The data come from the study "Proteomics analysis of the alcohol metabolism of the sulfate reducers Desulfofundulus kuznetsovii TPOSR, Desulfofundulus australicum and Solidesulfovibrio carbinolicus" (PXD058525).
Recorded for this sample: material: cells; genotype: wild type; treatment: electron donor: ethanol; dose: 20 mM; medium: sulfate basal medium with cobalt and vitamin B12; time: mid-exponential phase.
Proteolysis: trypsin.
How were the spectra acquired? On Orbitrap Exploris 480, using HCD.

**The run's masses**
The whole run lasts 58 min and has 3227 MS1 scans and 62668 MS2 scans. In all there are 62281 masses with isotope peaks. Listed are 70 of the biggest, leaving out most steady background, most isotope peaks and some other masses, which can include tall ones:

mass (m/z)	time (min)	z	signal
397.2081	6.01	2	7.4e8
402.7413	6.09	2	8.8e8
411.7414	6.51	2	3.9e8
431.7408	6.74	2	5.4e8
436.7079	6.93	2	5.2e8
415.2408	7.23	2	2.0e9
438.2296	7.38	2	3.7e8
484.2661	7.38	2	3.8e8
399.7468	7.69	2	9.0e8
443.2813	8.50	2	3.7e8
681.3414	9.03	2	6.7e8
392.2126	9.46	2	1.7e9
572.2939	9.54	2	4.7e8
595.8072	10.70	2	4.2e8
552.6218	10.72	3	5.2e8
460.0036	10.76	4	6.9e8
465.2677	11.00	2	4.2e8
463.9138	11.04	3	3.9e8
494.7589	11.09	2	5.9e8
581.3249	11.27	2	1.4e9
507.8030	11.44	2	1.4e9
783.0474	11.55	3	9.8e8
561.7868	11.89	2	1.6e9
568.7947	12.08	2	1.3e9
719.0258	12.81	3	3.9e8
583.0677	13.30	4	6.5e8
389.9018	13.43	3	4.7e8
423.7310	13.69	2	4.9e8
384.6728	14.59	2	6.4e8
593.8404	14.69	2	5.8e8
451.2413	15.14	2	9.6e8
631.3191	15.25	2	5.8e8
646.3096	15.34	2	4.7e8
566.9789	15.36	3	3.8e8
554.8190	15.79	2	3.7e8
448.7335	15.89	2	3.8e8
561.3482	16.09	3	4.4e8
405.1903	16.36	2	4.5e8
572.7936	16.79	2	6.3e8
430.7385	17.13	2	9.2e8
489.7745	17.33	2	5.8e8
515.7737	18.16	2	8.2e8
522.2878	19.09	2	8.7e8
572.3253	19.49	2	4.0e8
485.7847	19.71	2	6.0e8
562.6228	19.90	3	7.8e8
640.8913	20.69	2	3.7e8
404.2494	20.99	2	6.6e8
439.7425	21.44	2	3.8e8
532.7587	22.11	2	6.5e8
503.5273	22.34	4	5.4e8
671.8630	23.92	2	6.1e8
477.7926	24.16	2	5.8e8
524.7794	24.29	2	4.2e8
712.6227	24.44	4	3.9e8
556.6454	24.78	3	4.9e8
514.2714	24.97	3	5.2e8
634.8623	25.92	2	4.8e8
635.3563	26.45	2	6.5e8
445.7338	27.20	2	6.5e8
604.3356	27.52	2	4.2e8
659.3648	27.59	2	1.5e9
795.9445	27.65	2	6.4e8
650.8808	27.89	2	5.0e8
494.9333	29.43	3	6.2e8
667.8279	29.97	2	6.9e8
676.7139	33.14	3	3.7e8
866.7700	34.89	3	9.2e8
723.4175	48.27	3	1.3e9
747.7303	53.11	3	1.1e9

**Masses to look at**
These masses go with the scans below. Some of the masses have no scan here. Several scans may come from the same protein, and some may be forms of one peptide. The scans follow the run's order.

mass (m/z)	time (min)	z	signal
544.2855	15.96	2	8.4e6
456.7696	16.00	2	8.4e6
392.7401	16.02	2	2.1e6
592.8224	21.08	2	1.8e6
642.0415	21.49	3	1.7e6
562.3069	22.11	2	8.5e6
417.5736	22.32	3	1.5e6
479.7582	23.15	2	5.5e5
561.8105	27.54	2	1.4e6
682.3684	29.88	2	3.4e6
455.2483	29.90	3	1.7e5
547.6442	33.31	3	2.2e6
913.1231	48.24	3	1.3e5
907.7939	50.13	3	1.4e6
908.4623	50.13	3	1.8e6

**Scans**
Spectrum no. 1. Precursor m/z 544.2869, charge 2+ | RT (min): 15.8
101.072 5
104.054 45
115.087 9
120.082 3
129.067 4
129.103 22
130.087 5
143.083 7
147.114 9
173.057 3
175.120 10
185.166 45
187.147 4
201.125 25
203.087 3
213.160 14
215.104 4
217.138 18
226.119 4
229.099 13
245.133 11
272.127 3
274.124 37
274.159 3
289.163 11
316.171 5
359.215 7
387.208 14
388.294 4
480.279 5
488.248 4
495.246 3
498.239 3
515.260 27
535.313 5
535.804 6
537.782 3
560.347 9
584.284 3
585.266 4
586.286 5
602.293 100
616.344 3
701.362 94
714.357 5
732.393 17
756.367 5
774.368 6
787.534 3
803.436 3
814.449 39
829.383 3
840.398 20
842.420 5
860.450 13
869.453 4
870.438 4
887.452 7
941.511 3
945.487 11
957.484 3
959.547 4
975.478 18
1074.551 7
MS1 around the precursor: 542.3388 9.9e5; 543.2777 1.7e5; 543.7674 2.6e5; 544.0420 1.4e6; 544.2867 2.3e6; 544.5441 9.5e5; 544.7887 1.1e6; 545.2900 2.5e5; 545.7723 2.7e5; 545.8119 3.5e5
Plausible peptides:
1. AAMLVSPENR	99%
Matched peaks:
| m/z | ion |
|---|---|
| 602.29 | y5 |
| 701.36 | y6 |
| 104.05 | M immonium |
| 814.45 | y7 |
| 274.12 | b3 |
| 515.26 | y4 |
| 217.14 | int ML-CO |
| 387.21 | b4 |
| 945.49 | y8 |
| 289.16 | y2 |
| 245.13 | int ML |
| 175.12 | y1 |
| 115.09 | a2 |
| 143.08 | b2 |
| 359.22 | a4 |
| 316.17 | int AML |
| 585.27 | y5-NH3 |
| 584.28 | y5-H2O |
| 203.09 | int AM |
Further peaks fit a co-eluting peptide: VIVDKENSTIVDGAGDGDKIK, 4+, precursor 544.04. Ions: y1 147.11, b2 213.16, y3 388.29, y5 560.35, y7 732.39, y8 803.44, y9 860.45, y10 975.48, y11 1074.55

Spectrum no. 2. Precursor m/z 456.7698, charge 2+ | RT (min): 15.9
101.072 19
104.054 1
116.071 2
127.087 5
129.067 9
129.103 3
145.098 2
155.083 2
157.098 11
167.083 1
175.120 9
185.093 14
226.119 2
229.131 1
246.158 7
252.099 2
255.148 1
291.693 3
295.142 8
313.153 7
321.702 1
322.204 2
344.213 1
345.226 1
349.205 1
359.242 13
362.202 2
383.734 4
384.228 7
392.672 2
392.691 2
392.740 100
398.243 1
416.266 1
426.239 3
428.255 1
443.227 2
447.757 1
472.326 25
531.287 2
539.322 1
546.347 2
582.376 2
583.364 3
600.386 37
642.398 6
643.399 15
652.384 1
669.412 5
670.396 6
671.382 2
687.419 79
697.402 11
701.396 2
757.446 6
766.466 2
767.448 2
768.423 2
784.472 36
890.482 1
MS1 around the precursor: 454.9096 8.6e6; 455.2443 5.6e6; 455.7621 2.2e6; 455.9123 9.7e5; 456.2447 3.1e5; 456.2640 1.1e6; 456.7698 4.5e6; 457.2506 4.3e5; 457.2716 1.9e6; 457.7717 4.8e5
Plausible peptides:
1. GAPSQLLAR	99%
Matched peaks:
| m/z | ion |
|---|---|
| 392.74 | y7^2 |
| 687.42 | y6 |
| 600.39 | y5 |
| 784.47 | y7 |
| 472.33 | y4 |
| 101.07 | a2 |
| 185.09 | int PS |
| 359.24 | y3 |
| 157.10 | int PS-CO |
| 129.07 | b2 |
| 175.12 | y1 |
| 295.14 | b4-H2O |
| 246.16 | y2 |
| 313.15 | b4 |
| 384.23 | y7-NH3^2 |
| 670.40 | y6-NH3 |
| 669.41 | y6-H2O |
| 383.73 | y7-H2O^2 |
| 426.24 | int PSQL |
| 583.36 | y5-NH3 |
| 226.12 | b3 |
| 766.47 | y7-H2O |
| 767.45 | y7-NH3 |
| 428.26 | y8^2 |
| 539.32 | int PSQLL |
| 167.08 | int PS-H2O |
| 344.21 | y6^2 |
| 229.13 | y2-NH3 |

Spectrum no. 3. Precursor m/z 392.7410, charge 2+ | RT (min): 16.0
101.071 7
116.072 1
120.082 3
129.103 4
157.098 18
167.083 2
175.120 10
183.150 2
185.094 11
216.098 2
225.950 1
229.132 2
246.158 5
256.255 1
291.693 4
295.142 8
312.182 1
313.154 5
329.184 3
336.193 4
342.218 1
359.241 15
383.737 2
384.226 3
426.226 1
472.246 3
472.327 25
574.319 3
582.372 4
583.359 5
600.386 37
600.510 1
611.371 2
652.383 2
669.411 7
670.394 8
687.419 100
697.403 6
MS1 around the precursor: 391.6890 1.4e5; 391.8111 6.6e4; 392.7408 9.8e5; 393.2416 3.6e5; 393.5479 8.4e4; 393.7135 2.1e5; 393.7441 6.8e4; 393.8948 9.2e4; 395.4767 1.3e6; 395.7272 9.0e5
Compared with scan 2, the neutral mass is about 128.06 Da lighter. The two peak together, so the shorter may have broken off the longer in the ion source. The peaks in common include scan 2's y1, y2, y3, y4, y5 and y6. Shifted by that mass: scan 2's b4 to 185.09 (b2 here).
Plausible peptides:
1. PSQLLAR	99%
Matched peaks:
| m/z | ion |
|---|---|
| 687.42 | y6 |
| 600.39 | y5 |
| 472.33 | y4 |
| 157.10 | a2 |
| 359.24 | y3 |
| 185.09 | b2 |
| 175.12 | y1 |
| 295.14 | b3-H2O |
| 670.39 | y6-NH3 |
| 101.07 | Q immonium |
| 669.41 | y6-H2O |
| 583.36 | y5-NH3 |
| 246.16 | y2 |
| 313.15 | b3 |
| 329.18 | int SQL |
| 384.23 | p-NH3^2 |
| 229.13 | y2-NH3 |
| 216.10 | int SQ |
| 167.08 | b2-H2O |
| 383.74 | p-H2O^2 |
| 342.22 | y3-NH3 |

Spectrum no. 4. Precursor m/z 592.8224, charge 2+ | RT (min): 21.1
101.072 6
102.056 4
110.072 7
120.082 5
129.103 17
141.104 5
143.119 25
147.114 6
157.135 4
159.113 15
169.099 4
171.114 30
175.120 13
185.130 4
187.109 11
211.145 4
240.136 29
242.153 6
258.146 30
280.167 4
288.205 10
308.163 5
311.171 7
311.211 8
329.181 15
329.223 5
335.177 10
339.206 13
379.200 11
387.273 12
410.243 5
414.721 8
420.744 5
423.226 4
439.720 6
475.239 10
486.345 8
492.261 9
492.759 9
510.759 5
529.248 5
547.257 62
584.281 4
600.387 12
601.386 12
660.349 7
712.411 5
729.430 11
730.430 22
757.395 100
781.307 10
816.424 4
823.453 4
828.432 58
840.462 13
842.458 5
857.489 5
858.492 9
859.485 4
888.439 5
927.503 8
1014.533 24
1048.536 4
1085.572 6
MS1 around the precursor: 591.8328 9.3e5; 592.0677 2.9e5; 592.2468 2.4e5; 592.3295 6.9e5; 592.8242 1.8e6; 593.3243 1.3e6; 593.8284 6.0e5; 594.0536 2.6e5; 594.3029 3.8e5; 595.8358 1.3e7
Plausible peptides:
1. VASVAPLPDGMK	99%
Matched peaks:
| m/z | ion |
|---|---|
| 757.40 | y7 |
| 547.26 | y5 |
| 828.43 | y8 |
| 171.11 | b2 |
| 258.15 | b3 |
| 240.14 | b3-H2O |
| 143.12 | a2 |
| 1014.53 | y10 |
| 129.10 | y1-H2O |
| 329.18 | int ASVA |
| 159.11 | int SV-CO |
| 339.21 | b4-H2O |
| 187.11 | int SV |
| 379.20 | y7^2 |
| 335.18 | y3 |
| 927.50 | y9 |
| 414.72 | y8^2 |
| 147.11 | y1 |
| 1085.57 | y11 |
| 529.25 | y5-H2O |
| 410.24 | b5-H2O |
| 141.10 | int AP-CO |
| 423.23 | int PLPD |
| 211.15 | int PL |
| 169.10 | int AP |

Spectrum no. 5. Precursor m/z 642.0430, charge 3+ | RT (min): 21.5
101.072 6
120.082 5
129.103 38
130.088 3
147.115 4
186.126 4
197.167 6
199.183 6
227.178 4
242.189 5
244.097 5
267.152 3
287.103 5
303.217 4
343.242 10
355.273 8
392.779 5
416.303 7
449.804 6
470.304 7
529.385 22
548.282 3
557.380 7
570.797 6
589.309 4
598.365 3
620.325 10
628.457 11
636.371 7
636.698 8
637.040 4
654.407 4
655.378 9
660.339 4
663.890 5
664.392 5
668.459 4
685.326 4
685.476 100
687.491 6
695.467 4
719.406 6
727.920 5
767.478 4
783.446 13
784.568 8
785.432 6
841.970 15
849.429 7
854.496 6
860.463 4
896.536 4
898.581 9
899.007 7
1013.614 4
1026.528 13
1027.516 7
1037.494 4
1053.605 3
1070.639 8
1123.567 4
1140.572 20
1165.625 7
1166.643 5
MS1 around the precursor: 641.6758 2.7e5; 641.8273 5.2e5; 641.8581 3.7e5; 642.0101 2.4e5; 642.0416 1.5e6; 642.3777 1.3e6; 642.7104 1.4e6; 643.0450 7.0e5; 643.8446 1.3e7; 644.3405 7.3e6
Plausible peptides:
1. LFDHLSALENVRVALVK	25%
2. another sequence or form	75%
Matched peaks:
| m/z | ion |
|---|---|
| 685.48 | y6 |
| 129.10 | y1-H2O |
| 529.39 | y5 |
| 1140.57 | b10 |
| 783.45 | b14^2 |
| 1026.53 | b9 |
| 620.33 | b11^2 |
| 343.24 | y6^2 |
| 898.58 | y8 |
| 636.37 | p-NH3^3 |
| 570.80 | b10^2 |
| 449.80 | y8^2 |
| 120.08 | F immonium |
| 392.78 | y7^2 |
| 147.12 | y1 |
| 668.46 | y6-NH3 |
| 1123.57 | b10-NH3 |
| 130.09 | y1-NH3 |

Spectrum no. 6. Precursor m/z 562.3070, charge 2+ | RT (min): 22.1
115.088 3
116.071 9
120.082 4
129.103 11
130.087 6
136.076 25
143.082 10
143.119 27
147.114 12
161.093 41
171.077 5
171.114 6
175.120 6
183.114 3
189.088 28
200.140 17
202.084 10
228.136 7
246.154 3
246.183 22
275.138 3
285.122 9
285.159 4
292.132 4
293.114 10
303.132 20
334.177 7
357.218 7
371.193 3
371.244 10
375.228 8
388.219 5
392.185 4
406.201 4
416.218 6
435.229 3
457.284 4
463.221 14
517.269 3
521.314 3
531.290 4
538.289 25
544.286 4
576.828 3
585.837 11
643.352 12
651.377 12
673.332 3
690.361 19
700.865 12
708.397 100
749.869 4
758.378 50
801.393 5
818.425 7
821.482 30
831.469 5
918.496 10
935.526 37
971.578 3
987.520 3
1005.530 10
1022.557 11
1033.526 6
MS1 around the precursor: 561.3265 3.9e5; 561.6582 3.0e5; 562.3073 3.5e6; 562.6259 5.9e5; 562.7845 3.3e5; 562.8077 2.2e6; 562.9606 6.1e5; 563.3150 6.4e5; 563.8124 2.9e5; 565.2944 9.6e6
Plausible peptides:
1. TSNLGLYEVK	99%
Matched peaks:
| m/z | ion |
|---|---|
| 708.40 | y6 |
| 161.09 | a2 |
| 935.53 | y8 |
| 821.48 | y7 |
| 189.09 | b2 |
| 143.12 | int LG-CO |
| 538.29 | y4 |
| 136.08 | Y immonium |
| 246.18 | y2 |
| 303.13 | b3 |
| 200.14 | int NL-CO |
| 463.22 | int GLYE |
| 651.38 | y5 |
| 147.11 | y1 |
| 129.10 | y1-H2O |
| 1022.56 | y9 |
| 202.08 | int SN |
| 293.11 | int YE |
| 918.50 | y8-NH3 |
| 1005.53 | y9-NH3 |
| 285.12 | b3-H2O |
| 375.23 | y3 |
| 357.22 | y3-H2O |
| 228.14 | int NL |
| 334.18 | int GLY |
| 171.11 | int LG |
| 130.09 | y1-NH3 |
| 416.22 | b4 |
| 388.22 | a4 |
| 171.08 | b2-H2O |
| 285.16 | int NLG |
| 406.20 | int LYE |
| 392.19 | int YEV |
| 275.14 | a3 |

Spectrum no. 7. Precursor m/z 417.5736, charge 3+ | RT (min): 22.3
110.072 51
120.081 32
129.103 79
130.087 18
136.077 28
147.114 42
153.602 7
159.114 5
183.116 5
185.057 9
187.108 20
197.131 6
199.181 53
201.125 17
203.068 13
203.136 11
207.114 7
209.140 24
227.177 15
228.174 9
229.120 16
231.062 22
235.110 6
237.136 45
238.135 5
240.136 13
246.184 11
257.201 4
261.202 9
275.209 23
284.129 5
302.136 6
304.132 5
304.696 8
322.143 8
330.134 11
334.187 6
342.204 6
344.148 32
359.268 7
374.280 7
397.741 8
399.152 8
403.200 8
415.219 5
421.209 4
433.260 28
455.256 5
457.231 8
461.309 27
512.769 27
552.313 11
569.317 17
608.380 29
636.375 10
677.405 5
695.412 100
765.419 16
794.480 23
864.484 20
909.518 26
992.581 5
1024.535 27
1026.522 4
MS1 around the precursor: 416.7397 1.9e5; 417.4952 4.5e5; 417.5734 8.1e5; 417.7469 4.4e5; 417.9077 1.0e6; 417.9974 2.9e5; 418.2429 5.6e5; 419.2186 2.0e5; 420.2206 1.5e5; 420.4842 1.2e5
Plausible peptides:
1. ILDDVSFSVKK	99%
Matched peaks:
| m/z | ion |
|---|---|
| 695.41 | y6 |
| 129.10 | y1-H2O |
| 199.18 | a2 |
| 147.11 | y1 |
| 120.08 | F immonium |
| 344.15 | int LDD |
| 608.38 | y5 |
| 512.77 | y9^2 |
| 1024.54 | y9 |
| 461.31 | y4 |
| 909.52 | y8 |
| 275.21 | y2 |
| 794.48 | y7 |
| 231.06 | int DD |
| 187.11 | int VS |
| 130.09 | y1-NH3 |
| 569.32 | y10^2 |
| 201.13 | int LD-CO |
| 229.12 | int LD |
| 227.18 | b2 |
| 203.07 | int DD-CO |
| 330.13 | int DDV |
| 228.17 | int VK |
| 322.14 | int SFS |
| 397.74 | y7^2 |
| 457.23 | b4 |
| 304.70 | y5^2 |
| 374.28 | y3 |
| 207.11 | int SF-CO |
| 342.20 | b3 |
| 235.11 | int SF |
| 302.14 | int DVS |
| 677.41 | y6-H2O |
| 455.26 | y8^2 |
| 304.13 | int SFS-H2O |
| 159.11 | int VS-CO |
| 421.21 | int VSFS |
| 257.20 | y2-H2O |

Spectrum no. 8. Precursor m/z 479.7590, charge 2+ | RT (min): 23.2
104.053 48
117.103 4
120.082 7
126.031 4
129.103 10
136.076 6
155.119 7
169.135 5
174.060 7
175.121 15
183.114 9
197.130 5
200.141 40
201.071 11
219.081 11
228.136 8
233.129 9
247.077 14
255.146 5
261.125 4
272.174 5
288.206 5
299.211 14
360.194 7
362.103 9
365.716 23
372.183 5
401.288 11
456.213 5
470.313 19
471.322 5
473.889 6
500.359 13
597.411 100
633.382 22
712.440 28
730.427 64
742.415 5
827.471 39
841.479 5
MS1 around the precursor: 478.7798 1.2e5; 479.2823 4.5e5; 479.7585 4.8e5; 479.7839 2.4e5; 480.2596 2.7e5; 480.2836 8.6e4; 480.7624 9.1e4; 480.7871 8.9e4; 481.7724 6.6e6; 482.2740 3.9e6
Plausible peptides:
1. MDDPVILR	99%
Matched peaks:
| m/z | ion |
|---|---|
| 597.41 | y5 |
| 104.05 | M immonium |
| 827.47 | y7 |
| 712.44 | y6 |
| 175.12 | y1 |
| 299.21 | y5^2 |
| 247.08 | b2 |
| 500.36 | y4 |
| 401.29 | y3 |
| 219.08 | a2 |
| 362.10 | b3 |
| 169.14 | int PV-CO |
| 197.13 | int PV |
| 288.21 | y2 |

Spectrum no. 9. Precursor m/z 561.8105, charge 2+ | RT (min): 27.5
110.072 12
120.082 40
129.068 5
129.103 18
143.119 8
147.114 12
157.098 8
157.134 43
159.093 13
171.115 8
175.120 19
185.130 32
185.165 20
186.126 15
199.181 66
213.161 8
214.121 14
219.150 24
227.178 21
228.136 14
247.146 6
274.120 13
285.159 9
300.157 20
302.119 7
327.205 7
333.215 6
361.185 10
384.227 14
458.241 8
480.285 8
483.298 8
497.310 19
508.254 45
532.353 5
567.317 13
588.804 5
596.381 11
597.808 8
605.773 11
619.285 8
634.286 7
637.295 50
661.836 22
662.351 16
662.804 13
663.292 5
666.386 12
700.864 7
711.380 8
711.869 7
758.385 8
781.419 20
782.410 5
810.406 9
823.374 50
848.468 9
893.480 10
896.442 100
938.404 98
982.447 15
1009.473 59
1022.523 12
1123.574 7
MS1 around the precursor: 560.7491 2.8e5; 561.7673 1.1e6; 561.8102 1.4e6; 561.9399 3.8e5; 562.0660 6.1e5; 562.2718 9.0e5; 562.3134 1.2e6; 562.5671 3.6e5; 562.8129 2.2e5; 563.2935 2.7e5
Relative to scan 7, this peptide measures about 128.09 Da lighter. The peaks in common include that scan's b2 and y1. Shifted by that mass: scan 7's y4 to 333.22 (y3 here), y5 to 480.29 (y4 here), y6 to 567.32 (y5 here), y7 to 666.39 (y6 here), y8 to 781.42 (y7 here).
Plausible peptides:
1. ILDDVSFSVK	99%
Matched peaks:
| m/z | ion |
|---|---|
| 896.44 | y8 |
| 199.18 | a2 |
| 120.08 | F immonium |
| 227.18 | b2 |
| 781.42 | y7 |
| 129.10 | y1-H2O |
| 567.32 | y5 |
| 666.39 | y6 |
| 147.11 | y1 |
| 480.29 | y4 |
| 333.22 | y3 |
Further peaks fit a co-eluting peptide: LADWEFADR, 2+, precursor 561.77. Ions: y1 175.12, b2 185.13, b3 300.16, y3 361.19, y4 508.25, y5 637.30, y6 823.37, y7 938.40

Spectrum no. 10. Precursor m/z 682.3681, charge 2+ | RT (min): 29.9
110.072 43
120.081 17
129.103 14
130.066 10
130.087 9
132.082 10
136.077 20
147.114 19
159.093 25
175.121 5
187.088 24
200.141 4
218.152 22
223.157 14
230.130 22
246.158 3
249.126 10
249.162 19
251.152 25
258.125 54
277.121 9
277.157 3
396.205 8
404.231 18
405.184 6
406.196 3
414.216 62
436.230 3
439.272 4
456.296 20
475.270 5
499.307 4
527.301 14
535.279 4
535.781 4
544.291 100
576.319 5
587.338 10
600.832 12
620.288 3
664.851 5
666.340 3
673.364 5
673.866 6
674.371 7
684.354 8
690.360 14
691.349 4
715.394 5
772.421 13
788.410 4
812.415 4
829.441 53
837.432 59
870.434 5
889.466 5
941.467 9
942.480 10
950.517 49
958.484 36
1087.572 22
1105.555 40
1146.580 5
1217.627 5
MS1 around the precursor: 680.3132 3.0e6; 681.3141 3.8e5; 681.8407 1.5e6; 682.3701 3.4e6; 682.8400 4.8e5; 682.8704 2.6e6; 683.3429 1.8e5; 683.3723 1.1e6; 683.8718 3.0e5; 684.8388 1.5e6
Plausible peptides:
1. YLHLFNTAWAK	99%
Matched peaks:
| m/z | ion |
|---|---|
| 544.29 | y9^2 |
| 414.22 | b3 |
| 837.43 | y7 |
| 258.13 | int AW |
| 950.52 | y8 |
| 110.07 | H immonium |
| 159.09 | W immonium |
| 251.15 | int LH |
| 218.15 | y2 |
| 230.13 | int AW-CO |
| 1087.57 | y9 |
| 136.08 | Y immonium |
| 147.11 | y1 |
| 249.16 | a2 |
| 404.23 | y3 |
| 120.08 | F immonium |
| 527.30 | b4 |
| 690.36 | y6 |
| 223.16 | int LH-CO |
| 129.10 | y1-H2O |
| 600.83 | y10^2 |
| 942.48 | b8-H2O |
| 130.09 | y1-NH3 |
| 396.21 | b3-H2O |
| 674.37 | b5 |
| 673.87 | p-H2O^2+i |
| 1217.63 | b10 |
| 475.27 | y4 |
| 889.47 | b7 |
| 576.32 | y5 |
| 1146.58 | b9 |
| 673.36 | p-H2O^2 |
| 499.31 | a4 |
| 535.78 | y9-NH3^2 |
| 200.14 | y2-H2O |
| 788.41 | b6 |
| 277.16 | b2 |
| 436.23 | b7-H2O^2 |

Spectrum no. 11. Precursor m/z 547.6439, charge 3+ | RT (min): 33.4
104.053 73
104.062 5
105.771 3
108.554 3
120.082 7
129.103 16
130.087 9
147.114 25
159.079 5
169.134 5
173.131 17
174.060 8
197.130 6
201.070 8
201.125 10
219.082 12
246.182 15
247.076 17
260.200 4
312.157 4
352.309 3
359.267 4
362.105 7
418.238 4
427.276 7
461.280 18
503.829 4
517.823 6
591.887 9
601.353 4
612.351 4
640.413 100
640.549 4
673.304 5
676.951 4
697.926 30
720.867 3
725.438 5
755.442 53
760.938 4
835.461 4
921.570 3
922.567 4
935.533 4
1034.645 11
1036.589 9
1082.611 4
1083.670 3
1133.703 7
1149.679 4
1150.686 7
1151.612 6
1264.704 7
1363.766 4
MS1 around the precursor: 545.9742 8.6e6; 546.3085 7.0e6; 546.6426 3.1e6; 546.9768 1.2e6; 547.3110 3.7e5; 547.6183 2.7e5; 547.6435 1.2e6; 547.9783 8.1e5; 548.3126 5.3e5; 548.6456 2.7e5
Compared with scan 8, this peptide measures about 682.41 Da heavier. Shared peaks include that scan's b2 and b3. Shifted by that mass, divided by the ion's charge: scan 8's y5^2 to 640.41 (y11^2 here).
Plausible peptides:
1. MDDPVILRVENIVK	99%
Matched peaks:
| m/z | ion |
|---|---|
| 640.41 | y11^2 |
| 104.05 | M immonium |
| 755.44 | y13^2 |
| 697.93 | y12^2 |
| 147.11 | y1 |
| 247.08 | b2 |
| 129.10 | y1-H2O |
| 246.18 | y2 |
| 219.08 | a2 |
| 591.89 | y10^2 |
| 130.09 | y1-NH3 |
| 427.28 | y11^3 |
| 362.11 | b3 |
| 197.13 | int PV |
| 169.13 | int PV-CO |
| 312.16 | int DPV |
| 359.27 | y3 |

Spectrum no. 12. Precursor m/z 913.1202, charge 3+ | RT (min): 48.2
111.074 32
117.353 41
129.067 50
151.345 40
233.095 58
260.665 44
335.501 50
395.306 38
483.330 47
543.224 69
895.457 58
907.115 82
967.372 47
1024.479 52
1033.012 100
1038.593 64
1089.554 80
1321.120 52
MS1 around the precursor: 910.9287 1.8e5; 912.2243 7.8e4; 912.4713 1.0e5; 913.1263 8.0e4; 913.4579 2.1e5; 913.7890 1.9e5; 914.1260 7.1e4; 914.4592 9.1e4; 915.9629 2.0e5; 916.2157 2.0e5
Plausible peptides:
1. QQVGM[Oxidation]IFQDFNLFDHLSALENVR	60%
2. another sequence or form	40%
Matched peaks:
| m/z | ion |
|---|---|
| 1033.01 | y17^2 |
| 907.12 | p-H2O^3 |
| 1089.55 | y18^2 |
| 543.22 | b5-NH3 |
| 895.46 | y15^2 |
| 1024.48 | y17-NH3^2 |

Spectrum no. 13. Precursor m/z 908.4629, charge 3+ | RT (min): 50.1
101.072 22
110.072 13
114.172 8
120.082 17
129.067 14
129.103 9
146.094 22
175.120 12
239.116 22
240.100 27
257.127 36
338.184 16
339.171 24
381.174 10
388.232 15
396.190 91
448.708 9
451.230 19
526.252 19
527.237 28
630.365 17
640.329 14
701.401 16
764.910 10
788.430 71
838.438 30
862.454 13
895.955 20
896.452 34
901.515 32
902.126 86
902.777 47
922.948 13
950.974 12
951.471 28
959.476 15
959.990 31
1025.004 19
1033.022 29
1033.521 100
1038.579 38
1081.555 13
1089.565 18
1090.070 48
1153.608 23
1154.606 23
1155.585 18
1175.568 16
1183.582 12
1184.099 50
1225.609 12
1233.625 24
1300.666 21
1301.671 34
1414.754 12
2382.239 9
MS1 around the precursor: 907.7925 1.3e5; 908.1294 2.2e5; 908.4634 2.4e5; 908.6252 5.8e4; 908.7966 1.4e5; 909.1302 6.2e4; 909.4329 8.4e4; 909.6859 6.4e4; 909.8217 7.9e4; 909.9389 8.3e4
Plausible peptides:
1. QQVGMIFQDFN[Deamidated]LFDHLSALENVR picked at isotope +1	85%
2. QQVGMIFQDFNLFDHLSALENVR picked at isotope +2	5%
A deamidated peptide is hard to tell from a heavier isotope of the unmodified one.
Matched peaks for the leading candidate:
| m/z | ion |
|---|---|
| 1033.52 | y17^2 |
| 396.19 | b4-NH3 |
| 902.13 | p-H2O^3 |
| 788.43 | y7 |
| 1184.10 | y20^2 |
| 1090.07 | y18^2 |
| 1038.58 | y9 |
| 257.13 | b2 |
| 896.45 | y15^2+i |
| 1301.67 | y11+i |
| 901.52 | y8 |
| 959.99 | y16^2 |
| 838.44 | y14^2 |
| 951.47 | y16-NH3^2 |
| 527.24 | b5-NH3 |
| 240.10 | b2-NH3 |
| 1233.63 | y21^2 |
| 339.17 | b3-NH3 |
| 1154.61 | y10+i |
| 1153.61 | y10 |
| 239.12 | b2-H2O |
| 101.07 | a1 |
| 1300.67 | y11 |
| 895.96 | y15^2 |
| 1025.00 | y17-NH3^2 |
| 526.25 | b5-H2O |
| 1155.59 | y19^2 |
| 120.08 | F immonium |
| 630.37 | y5 |
| 701.40 | y6 |
| 338.18 | b3-H2O |
| 1175.57 | y20-NH3^2 |
| 388.23 | y3 |
| 640.33 | b6-NH3 |
| 110.07 | H immonium |
| 1081.56 | y18-NH3^2 |
| 175.12 | y1 |
| 950.97 | y16-H2O^2 |
| 764.91 | y13^2 |

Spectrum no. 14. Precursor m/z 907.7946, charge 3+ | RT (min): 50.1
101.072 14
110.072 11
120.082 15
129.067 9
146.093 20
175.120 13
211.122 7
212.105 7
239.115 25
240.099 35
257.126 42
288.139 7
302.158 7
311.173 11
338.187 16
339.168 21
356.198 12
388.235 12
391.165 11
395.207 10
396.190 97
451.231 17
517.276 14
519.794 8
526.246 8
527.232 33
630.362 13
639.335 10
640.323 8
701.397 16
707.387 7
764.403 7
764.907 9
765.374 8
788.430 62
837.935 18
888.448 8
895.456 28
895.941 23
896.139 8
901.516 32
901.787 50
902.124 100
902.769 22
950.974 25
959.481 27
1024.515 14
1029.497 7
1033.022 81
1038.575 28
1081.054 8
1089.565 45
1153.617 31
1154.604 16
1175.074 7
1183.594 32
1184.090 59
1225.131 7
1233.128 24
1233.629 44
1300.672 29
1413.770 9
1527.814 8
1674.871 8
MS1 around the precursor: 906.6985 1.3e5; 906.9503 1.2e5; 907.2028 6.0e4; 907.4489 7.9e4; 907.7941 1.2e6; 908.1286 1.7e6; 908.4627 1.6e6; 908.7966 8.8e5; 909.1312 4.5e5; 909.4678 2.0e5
Plausible peptides:
1. QQVGMIFQDFNLFDHLSALENVR	99%
Matched peaks:
| m/z | ion |
|---|---|
| 902.12 | p-NH3^3 |
| 396.19 | b4-NH3 |
| 1033.02 | y17^2 |
| 788.43 | y7 |
| 1184.09 | y20^2+i |
| 901.79 | p-H2O^3 |
| 1089.57 | y18^2 |
| 1233.63 | y21^2+i |
| 257.13 | b2 |
| 240.10 | b2-NH3 |
| 527.23 | b5-NH3 |
| 901.52 | y8 |
| 1183.59 | y20^2 |
| 1153.62 | y10 |
| 1300.67 | y11 |
| 895.46 | y15^2 |
| 1038.58 | y9 |
| 959.48 | y16^2 |
| 239.12 | b2-H2O |
| 950.97 | y16-NH3^2 |
| 1233.13 | y21^2 |
| 339.17 | b3-NH3 |
| 837.94 | y14^2 |
| 701.40 | y6 |
| 338.19 | b3-H2O |
| 120.08 | F immonium |
| 1024.52 | y17-NH3^2 |
| 517.28 | y4 |
| 101.07 | a1 |
| 630.36 | y5 |
| 175.12 | y1 |
| 356.20 | b3 |
| 388.24 | y3 |
| 110.07 | H immonium |
| 391.17 | int FQD |
| 639.34 | b6-H2O |
| 395.21 | b4-H2O |
| 764.91 | y13^2+i |
| 1413.77 | y12 |
| 1674.87 | y14 |
| 1081.05 | y18-NH3^2 |
| 640.32 | b6-NH3 |
| 1527.81 | y13 |
| 526.25 | b5-H2O |
| 519.79 | y9^2 |
| 288.14 | int VGM |
| 764.40 | y13^2 |
| 1029.50 | b9-H2O |
| 302.16 | int GMI |
| 1175.07 | y20-NH3^2 |
| 707.39 | y12^2 |

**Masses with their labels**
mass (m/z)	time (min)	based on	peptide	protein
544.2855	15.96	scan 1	AAMLVSPENR	Lipoprotein (A0A4P6HQ20)
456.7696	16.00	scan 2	GAPSQLLAR	ABC transporter (A0A4P6HZS1)
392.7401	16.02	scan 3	PSQLLAR	ABC transporter (A0A4P6HZS1)
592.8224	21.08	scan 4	VASVAPLPDGMK	Lipoprotein (A0A4P6HQ20)
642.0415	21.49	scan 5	LFDHLSALENVRVALVK (only a guess)	ABC transporter (A0A4P6HZS1), if the peptide is right
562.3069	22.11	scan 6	TSNLGLYEVK	Lipoprotein (A0A4P6HQ20)
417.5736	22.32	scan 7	ILDDVSFSVKK	ABC transporter (A0A4P6HZS1)
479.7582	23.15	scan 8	MDDPVILR	ABC transporter (A0A4P6HZS1)
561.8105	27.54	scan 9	ILDDVSFSVK	ABC transporter (A0A4P6HZS1)
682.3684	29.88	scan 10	YLHLFNTAWAK	Lipoprotein (A0A4P6HQ20)
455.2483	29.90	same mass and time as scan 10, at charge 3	YLHLFNTAWAK	Lipoprotein (A0A4P6HQ20)
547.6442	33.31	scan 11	MDDPVILRVENIVK	ABC transporter (A0A4P6HZS1)
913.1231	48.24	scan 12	QQVGM[Oxidation]IFQDFNLFDHLSALENVR (uncertain)	ABC transporter (A0A4P6HZS1), if the peptide is right
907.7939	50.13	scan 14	QQVGMIFQDFNLFDHLSALENVR	ABC transporter (A0A4P6HZS1)
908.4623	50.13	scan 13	QQVGMIFQDFN[Deamidated]LFDHLSALENVR picked at isotope +1	ABC transporter (A0A4P6HZS1)

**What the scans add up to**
- Scans 1, 4, 6 and 10: 4 peptides of Lipoprotein (C3Y92_01110, A0A4P6HQ20, Solidesulfovibrio carbinolicus). These scans cover residues 32-64 and 83-92 of its 118 residues.
- Scans 2, 3, 7, 8, 9, 11, 13 and 14: 7 peptides of ABC transporter (C3Y92_06645, A0A4P6HZS1, Solidesulfovibrio carbinolicus). These scans cover residues 1-14, 21-31, 83-105 and 224-232 of its 262 residues. Scans 5 and 12 may belong here too.